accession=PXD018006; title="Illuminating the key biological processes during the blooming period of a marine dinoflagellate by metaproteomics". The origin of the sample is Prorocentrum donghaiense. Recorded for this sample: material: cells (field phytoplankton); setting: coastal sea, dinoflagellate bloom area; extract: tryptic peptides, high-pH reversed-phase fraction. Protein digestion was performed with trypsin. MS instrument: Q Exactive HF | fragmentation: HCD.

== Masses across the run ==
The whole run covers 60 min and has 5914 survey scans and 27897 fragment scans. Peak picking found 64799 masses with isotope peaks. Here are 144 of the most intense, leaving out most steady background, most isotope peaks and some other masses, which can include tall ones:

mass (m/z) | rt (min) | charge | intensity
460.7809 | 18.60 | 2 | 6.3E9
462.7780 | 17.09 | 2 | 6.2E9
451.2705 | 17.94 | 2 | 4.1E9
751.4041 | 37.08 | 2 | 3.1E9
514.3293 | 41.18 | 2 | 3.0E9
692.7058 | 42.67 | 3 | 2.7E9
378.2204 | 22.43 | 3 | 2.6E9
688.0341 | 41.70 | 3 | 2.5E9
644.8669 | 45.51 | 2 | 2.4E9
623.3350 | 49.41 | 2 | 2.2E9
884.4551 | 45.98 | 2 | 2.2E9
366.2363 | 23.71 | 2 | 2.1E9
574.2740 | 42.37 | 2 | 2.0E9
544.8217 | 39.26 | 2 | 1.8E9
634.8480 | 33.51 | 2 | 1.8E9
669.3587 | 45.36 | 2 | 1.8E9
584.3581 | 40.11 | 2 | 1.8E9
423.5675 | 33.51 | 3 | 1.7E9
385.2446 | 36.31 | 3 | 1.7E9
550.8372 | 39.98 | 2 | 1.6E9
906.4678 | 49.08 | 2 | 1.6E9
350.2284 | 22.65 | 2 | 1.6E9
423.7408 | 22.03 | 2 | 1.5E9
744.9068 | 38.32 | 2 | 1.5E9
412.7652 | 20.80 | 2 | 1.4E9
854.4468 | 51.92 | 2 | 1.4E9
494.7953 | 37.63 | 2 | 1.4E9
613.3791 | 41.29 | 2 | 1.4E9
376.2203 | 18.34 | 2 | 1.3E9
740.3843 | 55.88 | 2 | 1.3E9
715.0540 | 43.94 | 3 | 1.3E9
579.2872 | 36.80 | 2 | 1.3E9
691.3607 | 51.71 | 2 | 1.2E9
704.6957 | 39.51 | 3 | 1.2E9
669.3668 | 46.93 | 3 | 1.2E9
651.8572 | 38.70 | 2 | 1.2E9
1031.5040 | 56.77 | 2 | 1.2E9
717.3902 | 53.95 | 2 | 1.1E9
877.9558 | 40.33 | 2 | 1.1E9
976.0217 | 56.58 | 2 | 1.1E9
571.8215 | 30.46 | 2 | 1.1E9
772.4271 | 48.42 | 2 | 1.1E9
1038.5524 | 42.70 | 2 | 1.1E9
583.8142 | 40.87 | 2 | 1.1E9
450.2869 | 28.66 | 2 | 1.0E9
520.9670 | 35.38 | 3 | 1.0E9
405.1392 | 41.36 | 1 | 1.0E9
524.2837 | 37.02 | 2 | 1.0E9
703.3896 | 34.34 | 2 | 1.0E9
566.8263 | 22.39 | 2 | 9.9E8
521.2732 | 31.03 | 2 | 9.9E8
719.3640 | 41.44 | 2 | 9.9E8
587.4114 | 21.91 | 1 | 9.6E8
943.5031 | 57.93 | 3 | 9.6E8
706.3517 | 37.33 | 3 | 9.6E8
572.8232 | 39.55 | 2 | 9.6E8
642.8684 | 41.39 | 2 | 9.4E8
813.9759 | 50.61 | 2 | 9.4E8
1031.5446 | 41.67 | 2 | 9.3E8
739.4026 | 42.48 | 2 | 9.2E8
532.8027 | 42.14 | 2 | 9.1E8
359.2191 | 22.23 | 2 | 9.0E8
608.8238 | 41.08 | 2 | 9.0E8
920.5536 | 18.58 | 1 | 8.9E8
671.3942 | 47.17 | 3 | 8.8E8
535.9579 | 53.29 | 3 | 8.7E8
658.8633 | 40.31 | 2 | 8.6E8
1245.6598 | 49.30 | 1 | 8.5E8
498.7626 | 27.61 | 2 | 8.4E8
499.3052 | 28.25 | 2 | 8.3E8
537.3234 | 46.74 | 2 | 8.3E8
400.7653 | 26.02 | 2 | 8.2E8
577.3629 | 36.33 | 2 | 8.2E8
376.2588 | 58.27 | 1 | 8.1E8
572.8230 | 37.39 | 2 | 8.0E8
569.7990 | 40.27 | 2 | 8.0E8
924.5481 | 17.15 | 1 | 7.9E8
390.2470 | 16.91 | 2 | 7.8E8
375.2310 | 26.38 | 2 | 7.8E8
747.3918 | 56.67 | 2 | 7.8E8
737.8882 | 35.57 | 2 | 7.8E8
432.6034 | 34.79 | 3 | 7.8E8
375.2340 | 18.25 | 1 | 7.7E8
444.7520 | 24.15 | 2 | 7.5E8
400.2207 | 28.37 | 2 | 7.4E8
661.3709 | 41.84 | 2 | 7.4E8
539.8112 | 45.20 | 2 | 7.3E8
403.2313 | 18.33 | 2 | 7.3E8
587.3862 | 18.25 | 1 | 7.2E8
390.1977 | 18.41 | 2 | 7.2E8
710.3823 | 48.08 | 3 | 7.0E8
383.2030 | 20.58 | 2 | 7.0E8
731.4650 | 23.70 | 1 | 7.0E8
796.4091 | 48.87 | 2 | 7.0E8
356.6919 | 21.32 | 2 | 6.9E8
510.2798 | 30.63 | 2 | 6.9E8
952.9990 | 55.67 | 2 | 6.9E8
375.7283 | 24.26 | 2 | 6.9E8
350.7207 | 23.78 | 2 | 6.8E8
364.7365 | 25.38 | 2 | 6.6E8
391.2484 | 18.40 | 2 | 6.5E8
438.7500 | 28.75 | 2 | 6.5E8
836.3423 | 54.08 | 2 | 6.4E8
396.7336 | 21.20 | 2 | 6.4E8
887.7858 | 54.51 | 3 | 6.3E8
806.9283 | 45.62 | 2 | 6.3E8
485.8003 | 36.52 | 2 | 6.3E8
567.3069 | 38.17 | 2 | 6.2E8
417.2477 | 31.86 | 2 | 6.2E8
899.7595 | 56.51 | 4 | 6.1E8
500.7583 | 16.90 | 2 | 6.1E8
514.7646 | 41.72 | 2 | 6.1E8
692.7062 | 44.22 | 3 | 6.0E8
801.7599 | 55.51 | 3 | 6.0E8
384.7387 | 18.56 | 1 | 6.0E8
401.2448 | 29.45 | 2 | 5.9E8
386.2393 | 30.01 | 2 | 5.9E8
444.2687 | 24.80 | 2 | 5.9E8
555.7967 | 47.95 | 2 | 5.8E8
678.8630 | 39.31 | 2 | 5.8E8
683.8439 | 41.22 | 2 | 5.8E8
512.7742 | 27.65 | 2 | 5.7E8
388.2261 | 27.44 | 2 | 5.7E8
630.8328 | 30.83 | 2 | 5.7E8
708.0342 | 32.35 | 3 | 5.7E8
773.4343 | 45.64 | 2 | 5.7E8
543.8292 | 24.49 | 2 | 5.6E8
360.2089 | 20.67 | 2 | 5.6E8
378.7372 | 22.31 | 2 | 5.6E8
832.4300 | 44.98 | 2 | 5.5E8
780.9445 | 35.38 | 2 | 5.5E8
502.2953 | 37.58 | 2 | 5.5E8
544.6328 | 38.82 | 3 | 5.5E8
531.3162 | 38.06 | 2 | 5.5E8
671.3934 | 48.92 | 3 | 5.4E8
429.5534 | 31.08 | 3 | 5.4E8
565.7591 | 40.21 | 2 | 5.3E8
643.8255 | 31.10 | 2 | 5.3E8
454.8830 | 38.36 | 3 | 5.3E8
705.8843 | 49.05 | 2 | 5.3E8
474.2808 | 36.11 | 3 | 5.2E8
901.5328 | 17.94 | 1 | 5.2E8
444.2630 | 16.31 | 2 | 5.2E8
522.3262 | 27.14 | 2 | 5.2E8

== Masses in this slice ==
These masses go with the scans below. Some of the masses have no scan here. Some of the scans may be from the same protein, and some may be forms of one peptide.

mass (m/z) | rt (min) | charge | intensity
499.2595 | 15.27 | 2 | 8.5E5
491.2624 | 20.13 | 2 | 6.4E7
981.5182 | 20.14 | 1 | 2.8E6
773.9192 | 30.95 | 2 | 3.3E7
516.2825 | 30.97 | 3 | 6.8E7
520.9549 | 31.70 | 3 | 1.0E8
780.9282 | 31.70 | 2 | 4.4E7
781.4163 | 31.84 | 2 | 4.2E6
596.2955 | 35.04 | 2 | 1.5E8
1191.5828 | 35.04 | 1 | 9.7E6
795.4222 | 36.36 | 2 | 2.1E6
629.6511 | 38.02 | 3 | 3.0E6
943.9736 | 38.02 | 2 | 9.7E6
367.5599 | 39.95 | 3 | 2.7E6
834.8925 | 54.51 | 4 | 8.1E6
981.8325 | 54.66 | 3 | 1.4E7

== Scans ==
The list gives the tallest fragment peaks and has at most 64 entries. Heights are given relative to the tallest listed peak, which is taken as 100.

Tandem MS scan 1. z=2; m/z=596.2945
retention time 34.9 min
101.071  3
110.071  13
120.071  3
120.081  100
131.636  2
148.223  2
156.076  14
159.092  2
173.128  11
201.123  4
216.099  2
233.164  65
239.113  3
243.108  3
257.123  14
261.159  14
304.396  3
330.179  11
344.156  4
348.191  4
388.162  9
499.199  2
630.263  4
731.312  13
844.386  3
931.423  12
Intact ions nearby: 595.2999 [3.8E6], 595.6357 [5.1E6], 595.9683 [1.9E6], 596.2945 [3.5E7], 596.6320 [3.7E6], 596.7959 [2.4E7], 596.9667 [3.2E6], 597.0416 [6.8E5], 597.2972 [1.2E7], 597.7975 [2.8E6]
Leading candidate: FLSITNQMTH
Confidence in the match: 99%
Peak annotations: Imm-Q 101.071 | Imm-H 110.071 | Imm-F 120.081 | y1 156.076 | int. LS-CO 173.128 | int. LS 201.123 | int. TN 216.099 | a2 233.164 | y2-H2O 239.113 | int. NQ 243.108 | y2 257.123 | b2 261.159 | b3-H2O 330.179 | int. TNQ 344.156 | b3 348.191 | y3 388.162 | y4-NH3 499.199 | y5 630.263 | y6 731.312 | y7 844.386 | y8 931.423

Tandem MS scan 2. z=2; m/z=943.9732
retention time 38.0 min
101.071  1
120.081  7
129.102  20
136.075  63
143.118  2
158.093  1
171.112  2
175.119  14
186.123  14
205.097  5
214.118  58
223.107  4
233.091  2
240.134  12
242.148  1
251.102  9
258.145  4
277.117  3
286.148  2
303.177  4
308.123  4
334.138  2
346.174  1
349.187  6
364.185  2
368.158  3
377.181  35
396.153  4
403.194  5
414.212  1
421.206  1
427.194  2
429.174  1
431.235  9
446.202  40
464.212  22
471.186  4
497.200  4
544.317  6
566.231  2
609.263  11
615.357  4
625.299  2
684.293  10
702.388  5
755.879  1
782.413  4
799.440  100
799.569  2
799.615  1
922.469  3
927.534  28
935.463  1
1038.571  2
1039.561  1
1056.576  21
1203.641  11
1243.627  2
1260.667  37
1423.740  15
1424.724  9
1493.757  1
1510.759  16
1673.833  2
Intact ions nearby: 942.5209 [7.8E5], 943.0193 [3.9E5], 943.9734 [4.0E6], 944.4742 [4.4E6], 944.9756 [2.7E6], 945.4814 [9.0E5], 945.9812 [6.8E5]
Leading candidate: (carb)-GIYSYGFEKPSAIQQR
Confidence in the match: 90%
Peak annotations: Imm-Q 101.071 | Imm-F 120.081 | Imm-Y 136.075 | y1-NH3 158.093 | y1 175.119 | a2 186.123 | int. GF 205.097 | b2 214.118 | int. YS-CO 223.107 | int. YS-H2O 233.091 | int. EK-H2O 240.134 | int. IQ 242.148 | int. YS 251.102 | int. EK 258.145 | int. FE 277.117 | y2-NH3 286.148 | y2 303.177 | int. SYG 308.123 | int. GFE 334.138 | int. IYS-H2O 346.174 | a3 349.187 | int. IYS 364.185 | int. YGF 368.158 | b3 377.181 | y3-NH3 414.212 | y3 431.235 | b4-H2O 446.202 | b4 464.212 | int. YSYG 471.186 | int. YGFE 497.200 | y4 544.317 | b5-H2O 609.263 | y5 615.357 | b6 684.293 | y6 702.388 | y13++ 755.879 | y7-NH3 782.413 | y7 799.440 | y8 927.534 | p-NH3++ 935.463 | y9-H2O 1038.571 | y9 1056.576 | y10 1203.641 | y11 1260.667 | y12 1423.740 | y13 1510.759 | y14 1673.833

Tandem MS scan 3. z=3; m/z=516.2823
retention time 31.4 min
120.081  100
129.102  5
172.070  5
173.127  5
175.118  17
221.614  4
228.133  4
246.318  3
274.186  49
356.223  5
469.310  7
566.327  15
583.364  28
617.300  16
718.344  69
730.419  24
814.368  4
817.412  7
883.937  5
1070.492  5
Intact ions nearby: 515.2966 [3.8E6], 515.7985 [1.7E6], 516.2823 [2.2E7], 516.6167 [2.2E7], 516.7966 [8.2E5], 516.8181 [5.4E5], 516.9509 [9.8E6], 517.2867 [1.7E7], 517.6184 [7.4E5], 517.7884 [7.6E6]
Leading candidate: KGVAINFVTNNDVR
Confidence in the match: 99%
Peak annotations: Imm-F 120.081 | y1 175.118 | int. IN 228.133 | y2 274.186 | b4 356.223 | b5 469.310 | b6-NH3 566.327 | y5 617.300 | y6 718.344 | b7 730.419 | y7 817.412

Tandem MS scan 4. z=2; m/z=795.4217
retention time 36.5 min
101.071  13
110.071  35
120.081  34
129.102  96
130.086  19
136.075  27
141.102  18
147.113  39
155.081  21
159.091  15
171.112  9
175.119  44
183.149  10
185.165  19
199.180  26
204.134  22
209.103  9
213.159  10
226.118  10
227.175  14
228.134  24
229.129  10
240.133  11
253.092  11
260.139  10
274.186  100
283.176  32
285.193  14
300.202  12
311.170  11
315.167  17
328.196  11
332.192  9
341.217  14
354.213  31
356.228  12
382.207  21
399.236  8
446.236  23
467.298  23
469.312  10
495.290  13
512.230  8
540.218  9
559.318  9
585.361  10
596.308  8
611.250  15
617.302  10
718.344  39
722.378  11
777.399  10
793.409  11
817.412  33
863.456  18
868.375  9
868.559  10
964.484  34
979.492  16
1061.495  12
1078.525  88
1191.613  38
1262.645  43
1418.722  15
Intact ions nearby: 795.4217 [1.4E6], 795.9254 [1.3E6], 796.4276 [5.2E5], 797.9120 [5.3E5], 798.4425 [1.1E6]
Compared with scan 3, this peptide measures about 43.00 Da heavier. Shared peaks include scan 3's y1, y2, y5, y6 and y7. Shifted by that mass: scan 3's b4 to 399.236.
Leading candidate: (carb)-KGVAINFVTNNDVR
Confidence in the match: 70%
Competing matches: K(carb)GVAINFVTNNDVR, 20%
Too few site-determining ions to place the modification firmly.
Peak annotations, assuming the first: Imm-F 120.081 | int. VA 171.112 | y1 175.119 | int. IN 228.134 | b2 229.129 | y2 274.186 | a3 300.202 | b3-NH3 311.170 | int. VTN 315.167 | b3 328.196 | int. GVAI 341.217 | b4-NH3 382.207 | b4 399.236 | int. AINF 446.236 | b5-NH3 495.290 | y10++ 596.308 | y5 617.302 | y6 718.344 | y7 817.412 | y8 964.484 | y9-NH3 1061.495 | y9 1078.525 | y10 1191.613 | y11 1262.645 | y13 1418.722

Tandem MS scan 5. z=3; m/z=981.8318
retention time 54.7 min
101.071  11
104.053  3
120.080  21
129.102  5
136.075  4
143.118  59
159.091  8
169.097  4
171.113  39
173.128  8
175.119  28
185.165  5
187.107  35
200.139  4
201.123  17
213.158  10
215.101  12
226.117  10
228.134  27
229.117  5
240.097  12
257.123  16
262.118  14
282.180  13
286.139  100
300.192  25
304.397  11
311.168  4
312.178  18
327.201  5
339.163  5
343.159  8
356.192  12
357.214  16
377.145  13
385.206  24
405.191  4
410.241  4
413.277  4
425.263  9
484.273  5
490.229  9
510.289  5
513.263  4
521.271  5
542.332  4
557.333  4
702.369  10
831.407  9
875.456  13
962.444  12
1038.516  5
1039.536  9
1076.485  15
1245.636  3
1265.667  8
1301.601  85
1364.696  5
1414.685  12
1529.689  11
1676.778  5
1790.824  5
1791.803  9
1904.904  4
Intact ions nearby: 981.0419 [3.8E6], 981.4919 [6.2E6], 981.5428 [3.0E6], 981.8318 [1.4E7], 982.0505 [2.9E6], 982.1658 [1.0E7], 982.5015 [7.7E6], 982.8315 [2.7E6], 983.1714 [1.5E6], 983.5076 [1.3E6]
Leading candidate: GIDVQQVSLVINFDLPQNMENYLHR selected as M+1
Confidence in the match: 85%
Competing matches: GIDVQQVSLVIN(deam)FDLPQNMENYLHR, 15%
The 1 Da shift has two readings: isotope or deamidation.
Peak annotations, assuming the first: Imm-Q 101.071 | Imm-M 104.053 | Imm-F 120.080 | Imm-Y 136.075 | a2 143.118 | int. VS-H2O 169.097 | b2 171.113 | int. SL-CO 173.128 | y1 175.119 | int. LV-CO 185.165 | int. VS 187.107 | int. VQ-CO 200.139 | int. SL 201.123 | int. LV 213.158 | int. DV 215.101 | int. PQ 226.117 | int. VQ 228.134 | int. ID 229.117 | int. QQ 257.123 | int. NF 262.118 | int. VSL-H2O 282.180 | b3 286.139 | int. VSL 300.192 | y2 312.178 | int. VIN 327.201 | int. DVQ 343.159 | int. VQQ 356.192 | a4 357.214 | int. NFD 377.145 | b4 385.206 | int. SLVI 413.277 | y3 425.263 | int. INFD 490.229 | b5 513.263 | y5 702.369 | y6 831.407 | y7 962.444 | y8 1076.485 | y10 1301.601 | y11 1414.685 | y12 1529.689 | y13 1676.778 | y14 1790.824

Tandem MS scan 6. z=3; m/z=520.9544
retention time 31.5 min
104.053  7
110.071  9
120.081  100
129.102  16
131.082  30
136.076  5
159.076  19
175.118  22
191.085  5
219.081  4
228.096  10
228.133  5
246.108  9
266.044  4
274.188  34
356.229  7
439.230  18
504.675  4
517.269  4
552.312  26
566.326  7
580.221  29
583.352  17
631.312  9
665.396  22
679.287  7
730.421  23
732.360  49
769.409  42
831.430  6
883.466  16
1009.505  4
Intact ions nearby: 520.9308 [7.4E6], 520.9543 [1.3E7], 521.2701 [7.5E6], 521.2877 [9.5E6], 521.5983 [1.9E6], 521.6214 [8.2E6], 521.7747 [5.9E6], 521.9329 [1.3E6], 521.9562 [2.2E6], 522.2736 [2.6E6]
Leading candidate: KGVAINFVTNQDVR
Confidence in the match: 99%
Peak annotations: Imm-F 120.081 | y1 175.118 | int. IN 228.133 | y2 274.188 | b4 356.229 | y4 517.269 | b6-NH3 566.326 | b6 583.352 | y5 631.312 | b7 730.421 | y6 732.360 | y7 831.430

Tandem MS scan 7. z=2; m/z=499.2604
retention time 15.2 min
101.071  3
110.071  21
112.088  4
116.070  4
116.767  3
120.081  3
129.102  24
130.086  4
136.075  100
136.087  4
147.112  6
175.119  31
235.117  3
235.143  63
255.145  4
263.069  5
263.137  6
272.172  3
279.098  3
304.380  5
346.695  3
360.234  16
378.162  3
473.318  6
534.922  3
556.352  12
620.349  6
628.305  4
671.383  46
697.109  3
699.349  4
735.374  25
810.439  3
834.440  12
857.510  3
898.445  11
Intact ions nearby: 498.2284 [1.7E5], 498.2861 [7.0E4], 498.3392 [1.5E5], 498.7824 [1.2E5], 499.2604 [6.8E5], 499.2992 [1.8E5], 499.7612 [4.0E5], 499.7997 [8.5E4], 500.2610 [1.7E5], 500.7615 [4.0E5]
Leading candidate: VYDM(ox)IGKR
Confidence in the match: 99%
Peak annotations: Imm-R-NH3 112.088 | Imm-Y 136.075 | y1 175.119 | a2 235.143 | int. DM(ox) 263.069 | b2 263.137 | int. YD 279.098 | y3 360.234 | b3 378.162 | y4 473.318 | y5-CH4SO 556.352 | y5 620.349 | y6-CH4SO 671.383 | y6 735.374 | y7-CH4SO 834.440 | y7 898.445

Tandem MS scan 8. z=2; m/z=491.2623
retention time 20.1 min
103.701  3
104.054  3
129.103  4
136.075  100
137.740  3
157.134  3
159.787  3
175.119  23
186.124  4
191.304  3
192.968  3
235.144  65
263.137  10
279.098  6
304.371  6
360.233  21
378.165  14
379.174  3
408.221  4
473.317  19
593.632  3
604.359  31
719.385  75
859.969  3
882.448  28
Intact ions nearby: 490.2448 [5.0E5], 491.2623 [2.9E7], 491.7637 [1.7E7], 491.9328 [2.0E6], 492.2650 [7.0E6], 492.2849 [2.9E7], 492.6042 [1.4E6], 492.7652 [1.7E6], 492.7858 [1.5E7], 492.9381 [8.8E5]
Against scan 7, this peptide measures about 16.00 Da lighter. The peaks in common include that scan's b2, b3, y1, y3 and y4. Shifted by that mass: scan 7's y5 to 604.359, y6 to 719.385, y7 to 882.448.
Leading candidate: VYDMIGKR
Confidence in the match: 99%
Peak annotations: Imm-M 104.054 | Imm-Y 136.075 | y1 175.119 | int. GK 186.124 | a2 235.144 | b2 263.137 | int. YD 279.098 | y3 360.233 | b3 378.165 | y4 473.317 | y5 604.359 | y6 719.385 | y7 882.448

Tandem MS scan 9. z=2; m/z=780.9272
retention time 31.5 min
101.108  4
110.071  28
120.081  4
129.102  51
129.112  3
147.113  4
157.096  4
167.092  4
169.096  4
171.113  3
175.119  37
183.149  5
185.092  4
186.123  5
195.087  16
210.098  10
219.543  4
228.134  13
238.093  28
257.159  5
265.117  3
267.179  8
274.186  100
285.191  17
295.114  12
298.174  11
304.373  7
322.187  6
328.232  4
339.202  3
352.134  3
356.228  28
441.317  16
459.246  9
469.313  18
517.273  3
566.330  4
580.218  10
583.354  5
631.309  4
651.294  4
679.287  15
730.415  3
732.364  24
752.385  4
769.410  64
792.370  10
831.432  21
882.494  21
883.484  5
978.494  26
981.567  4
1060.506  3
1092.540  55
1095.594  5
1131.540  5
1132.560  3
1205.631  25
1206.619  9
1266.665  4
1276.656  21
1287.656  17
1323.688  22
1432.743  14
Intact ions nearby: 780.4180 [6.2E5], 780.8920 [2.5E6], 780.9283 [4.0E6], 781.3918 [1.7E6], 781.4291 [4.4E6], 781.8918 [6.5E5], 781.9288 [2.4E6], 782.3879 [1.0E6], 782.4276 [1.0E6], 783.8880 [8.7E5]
Same neutral mass as scan 6, at another charge and at about the same time. Shared peaks include scan 6's b6, b7, y1, y2, y4, y5, y6 and y7.
Leading candidate: KGVAINFVTNQDVR
Confidence in the match: 99%
Peak annotations: a1 101.108 | Imm-F 120.081 | int. GV-CO 129.102 | Imm-R 129.112 | int. GV 157.096 | b2-NH3 169.096 | int. VA 171.113 | y1 175.119 | b2 186.123 | int. IN 228.134 | y2-NH3 257.159 | b3-H2O 267.179 | y2 274.186 | b3 285.191 | a4 328.232 | b4-NH3 339.202 | b4 356.228 | a5 441.317 | b5 469.313 | y4 517.273 | b6-NH3 566.330 | b6 583.354 | y5 631.309 | b7 730.415 | y6 732.364 | y7 831.432 | y8 978.494 | y9 1092.540 | y10 1205.631 | y11 1276.656 | b12 1287.656 | y13 1432.743

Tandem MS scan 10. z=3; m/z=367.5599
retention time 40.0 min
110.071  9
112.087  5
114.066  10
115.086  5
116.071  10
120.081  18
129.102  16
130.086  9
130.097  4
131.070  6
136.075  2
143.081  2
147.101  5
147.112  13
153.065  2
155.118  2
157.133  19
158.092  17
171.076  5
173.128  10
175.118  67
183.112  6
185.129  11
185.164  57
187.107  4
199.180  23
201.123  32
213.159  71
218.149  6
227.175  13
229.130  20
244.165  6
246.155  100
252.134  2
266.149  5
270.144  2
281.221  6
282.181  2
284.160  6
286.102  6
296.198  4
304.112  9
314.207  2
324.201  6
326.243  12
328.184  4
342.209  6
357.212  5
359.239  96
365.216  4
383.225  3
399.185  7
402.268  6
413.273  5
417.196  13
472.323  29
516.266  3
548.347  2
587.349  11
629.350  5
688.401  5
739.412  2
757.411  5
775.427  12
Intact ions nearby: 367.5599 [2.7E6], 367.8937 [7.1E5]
Leading candidate: VLISTDLLAR
Confidence in the match: 99%
Peak annotations: Imm-R-NH3 112.087 | int. LA-CO 157.133 | y1-NH3 158.092 | int. IS-CO 173.128 | y1 175.118 | int. IS-H2O 183.112 | int. LA 185.129 | a2 185.164 | int. LI-CO 199.180 | int. IS 201.123 | b2 213.159 | int. LI 227.175 | y2-NH3 229.130 | y2 246.155 | int. STD-H2O 286.102 | int. LIS-H2O 296.198 | int. STD 304.112 | int. LIS 314.207 | b3 326.243 | y3-NH3 342.209 | y3 359.239 | b4 413.273 | int. ISTD 417.196 | y4 472.323 | y5 587.349 | b6 629.350 | y6 688.401 | y7-H2O 757.411 | y7 775.427

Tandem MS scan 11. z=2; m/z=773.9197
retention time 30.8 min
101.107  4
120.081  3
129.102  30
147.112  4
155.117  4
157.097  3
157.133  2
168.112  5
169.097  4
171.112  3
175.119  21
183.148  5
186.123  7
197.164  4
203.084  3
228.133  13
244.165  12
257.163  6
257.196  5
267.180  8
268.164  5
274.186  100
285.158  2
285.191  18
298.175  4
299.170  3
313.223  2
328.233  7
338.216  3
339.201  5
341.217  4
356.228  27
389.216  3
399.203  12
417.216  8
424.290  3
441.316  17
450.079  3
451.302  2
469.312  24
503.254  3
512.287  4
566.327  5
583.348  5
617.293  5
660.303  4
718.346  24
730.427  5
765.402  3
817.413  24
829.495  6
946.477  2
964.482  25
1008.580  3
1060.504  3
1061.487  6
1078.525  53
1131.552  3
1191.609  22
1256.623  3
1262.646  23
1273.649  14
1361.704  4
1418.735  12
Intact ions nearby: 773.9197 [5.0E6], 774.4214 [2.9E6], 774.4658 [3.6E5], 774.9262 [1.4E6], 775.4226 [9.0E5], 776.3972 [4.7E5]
Same neutral mass as scan 3, at another charge. The peaks in common include that scan's b4, b5, b7, y1, y2, y5, y6 and y7.
Leading candidate: KGVAINFVTNNDVR
Confidence in the match: 99%
Peak annotations: a1 101.107 | Imm-F 120.081 | int. GV-CO 129.102 | int. GV 157.097 | b2-H2O 168.112 | b2-NH3 169.097 | int. VA 171.112 | y1 175.119 | b2 186.123 | int. IN 228.133 | y2-NH3 257.163 | a3 257.196 | b3-H2O 267.180 | b3-NH3 268.164 | y2 274.186 | b3 285.191 | int. AIN 299.170 | a4 328.233 | b4-H2O 338.216 | b4-NH3 339.201 | int. GVAI 341.217 | b4 356.228 | y3 389.216 | a5 441.316 | b5-H2O 451.302 | b5 469.312 | y4 503.254 | b6-NH3 566.327 | y5 617.293 | y6 718.346 | b7 730.427 | p-NH3++ 765.402 | y7 817.413 | b8 829.495 | y8-H2O 946.477 | y8 964.482 | y9 1078.525 | y10 1191.609 | b12-NH3 1256.623 | y11 1262.646 | b12 1273.649 | y12 1361.704 | y13 1418.735

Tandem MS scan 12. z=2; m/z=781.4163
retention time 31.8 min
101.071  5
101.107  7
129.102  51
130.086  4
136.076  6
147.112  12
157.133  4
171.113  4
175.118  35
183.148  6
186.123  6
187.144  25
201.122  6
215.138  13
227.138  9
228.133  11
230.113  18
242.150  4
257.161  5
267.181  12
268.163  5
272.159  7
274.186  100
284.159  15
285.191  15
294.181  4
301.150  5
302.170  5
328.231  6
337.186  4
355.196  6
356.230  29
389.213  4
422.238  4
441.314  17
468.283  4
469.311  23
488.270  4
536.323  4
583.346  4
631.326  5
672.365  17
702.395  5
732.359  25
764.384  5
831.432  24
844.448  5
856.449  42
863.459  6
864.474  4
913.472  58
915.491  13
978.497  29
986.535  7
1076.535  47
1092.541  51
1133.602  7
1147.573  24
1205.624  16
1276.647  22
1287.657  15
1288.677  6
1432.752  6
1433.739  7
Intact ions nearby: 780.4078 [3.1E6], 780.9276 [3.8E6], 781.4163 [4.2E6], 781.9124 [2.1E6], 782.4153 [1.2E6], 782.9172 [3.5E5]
Leading candidate: KGVAINFVTNQDVR selected as M+1
Confidence in the match: 90%
Peak annotations: Imm-Q 101.071 | a1 101.107 | int. VA 171.113 | y1 175.118 | b2 186.123 | int. VT 201.122 | int. IN 228.133 | y2-NH3 257.161 | b3-H2O 267.181 | b3-NH3 268.163 | y2 274.186 | b3 285.191 | a4 328.231 | b4 356.230 | y3 389.213 | a5 441.314 | b5 469.311 | y6 732.359 | y7 831.432 | y8 978.497 | y9 1092.541 | y10 1205.624 | y11 1276.647 | b12 1287.657 | y13 1432.752

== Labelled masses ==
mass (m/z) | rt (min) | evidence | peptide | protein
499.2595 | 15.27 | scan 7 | VYDM(ox)IGKR | a variant or close relative of RNA helicase (A0ABN9TB50)
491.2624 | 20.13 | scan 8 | VYDMIGKR | a variant or close relative of RNA helicase (A0ABN9TB50)
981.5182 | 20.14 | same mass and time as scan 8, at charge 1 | VYDMIGKR | a variant or close relative of RNA helicase (A0ABN9TB50)
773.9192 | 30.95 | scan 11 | KGVAINFVTNNDVR | a variant or close relative of RNA helicase (A0ABN9TB50)
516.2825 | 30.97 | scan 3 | KGVAINFVTNNDVR | a variant or close relative of RNA helicase (A0ABN9TB50)
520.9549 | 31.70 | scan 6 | KGVAINFVTNQDVR | RNA helicase (A0ABN9TB50)
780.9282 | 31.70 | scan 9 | KGVAINFVTNQDVR | RNA helicase (A0ABN9TB50)
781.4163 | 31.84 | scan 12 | KGVAINFVTNQDVR selected as M+1 | RNA helicase (A0ABN9TB50)
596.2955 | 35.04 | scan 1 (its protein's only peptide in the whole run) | FLSITNQMTH | Uncharacterized protein (A0ABN9TDT1) (rests on one peptide)
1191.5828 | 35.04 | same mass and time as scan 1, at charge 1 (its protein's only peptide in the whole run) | FLSITNQMTH | Uncharacterized protein (A0ABN9TDT1) (rests on one peptide)
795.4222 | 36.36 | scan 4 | (carb)-KGVAINFVTNNDVR (site uncertain) | a variant or close relative of RNA helicase (A0ABN9TB50)
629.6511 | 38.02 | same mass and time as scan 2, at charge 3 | (carb)-GIYSYGFEKPSAIQQR | RNA helicase (A0ABN9TB50)
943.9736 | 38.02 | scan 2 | (carb)-GIYSYGFEKPSAIQQR | RNA helicase (A0ABN9TB50)
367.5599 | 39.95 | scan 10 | VLISTDLLAR | RNA helicase (A0ABN9TB50)
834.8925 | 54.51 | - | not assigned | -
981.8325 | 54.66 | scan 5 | GIDVQQVSLVINFDLPQNMENYLHR selected as M+1 | RNA helicase (A0ABN9TB50)

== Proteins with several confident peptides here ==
- Scans 2, 3, 4, 5, 6, 7, 8, 9, 10, 11 and 12: 6 peptides of RNA helicase (PCOR1329_LOCUS36943, A0ABN9TB50, Prorocentrum cordatum) or of its close relatives.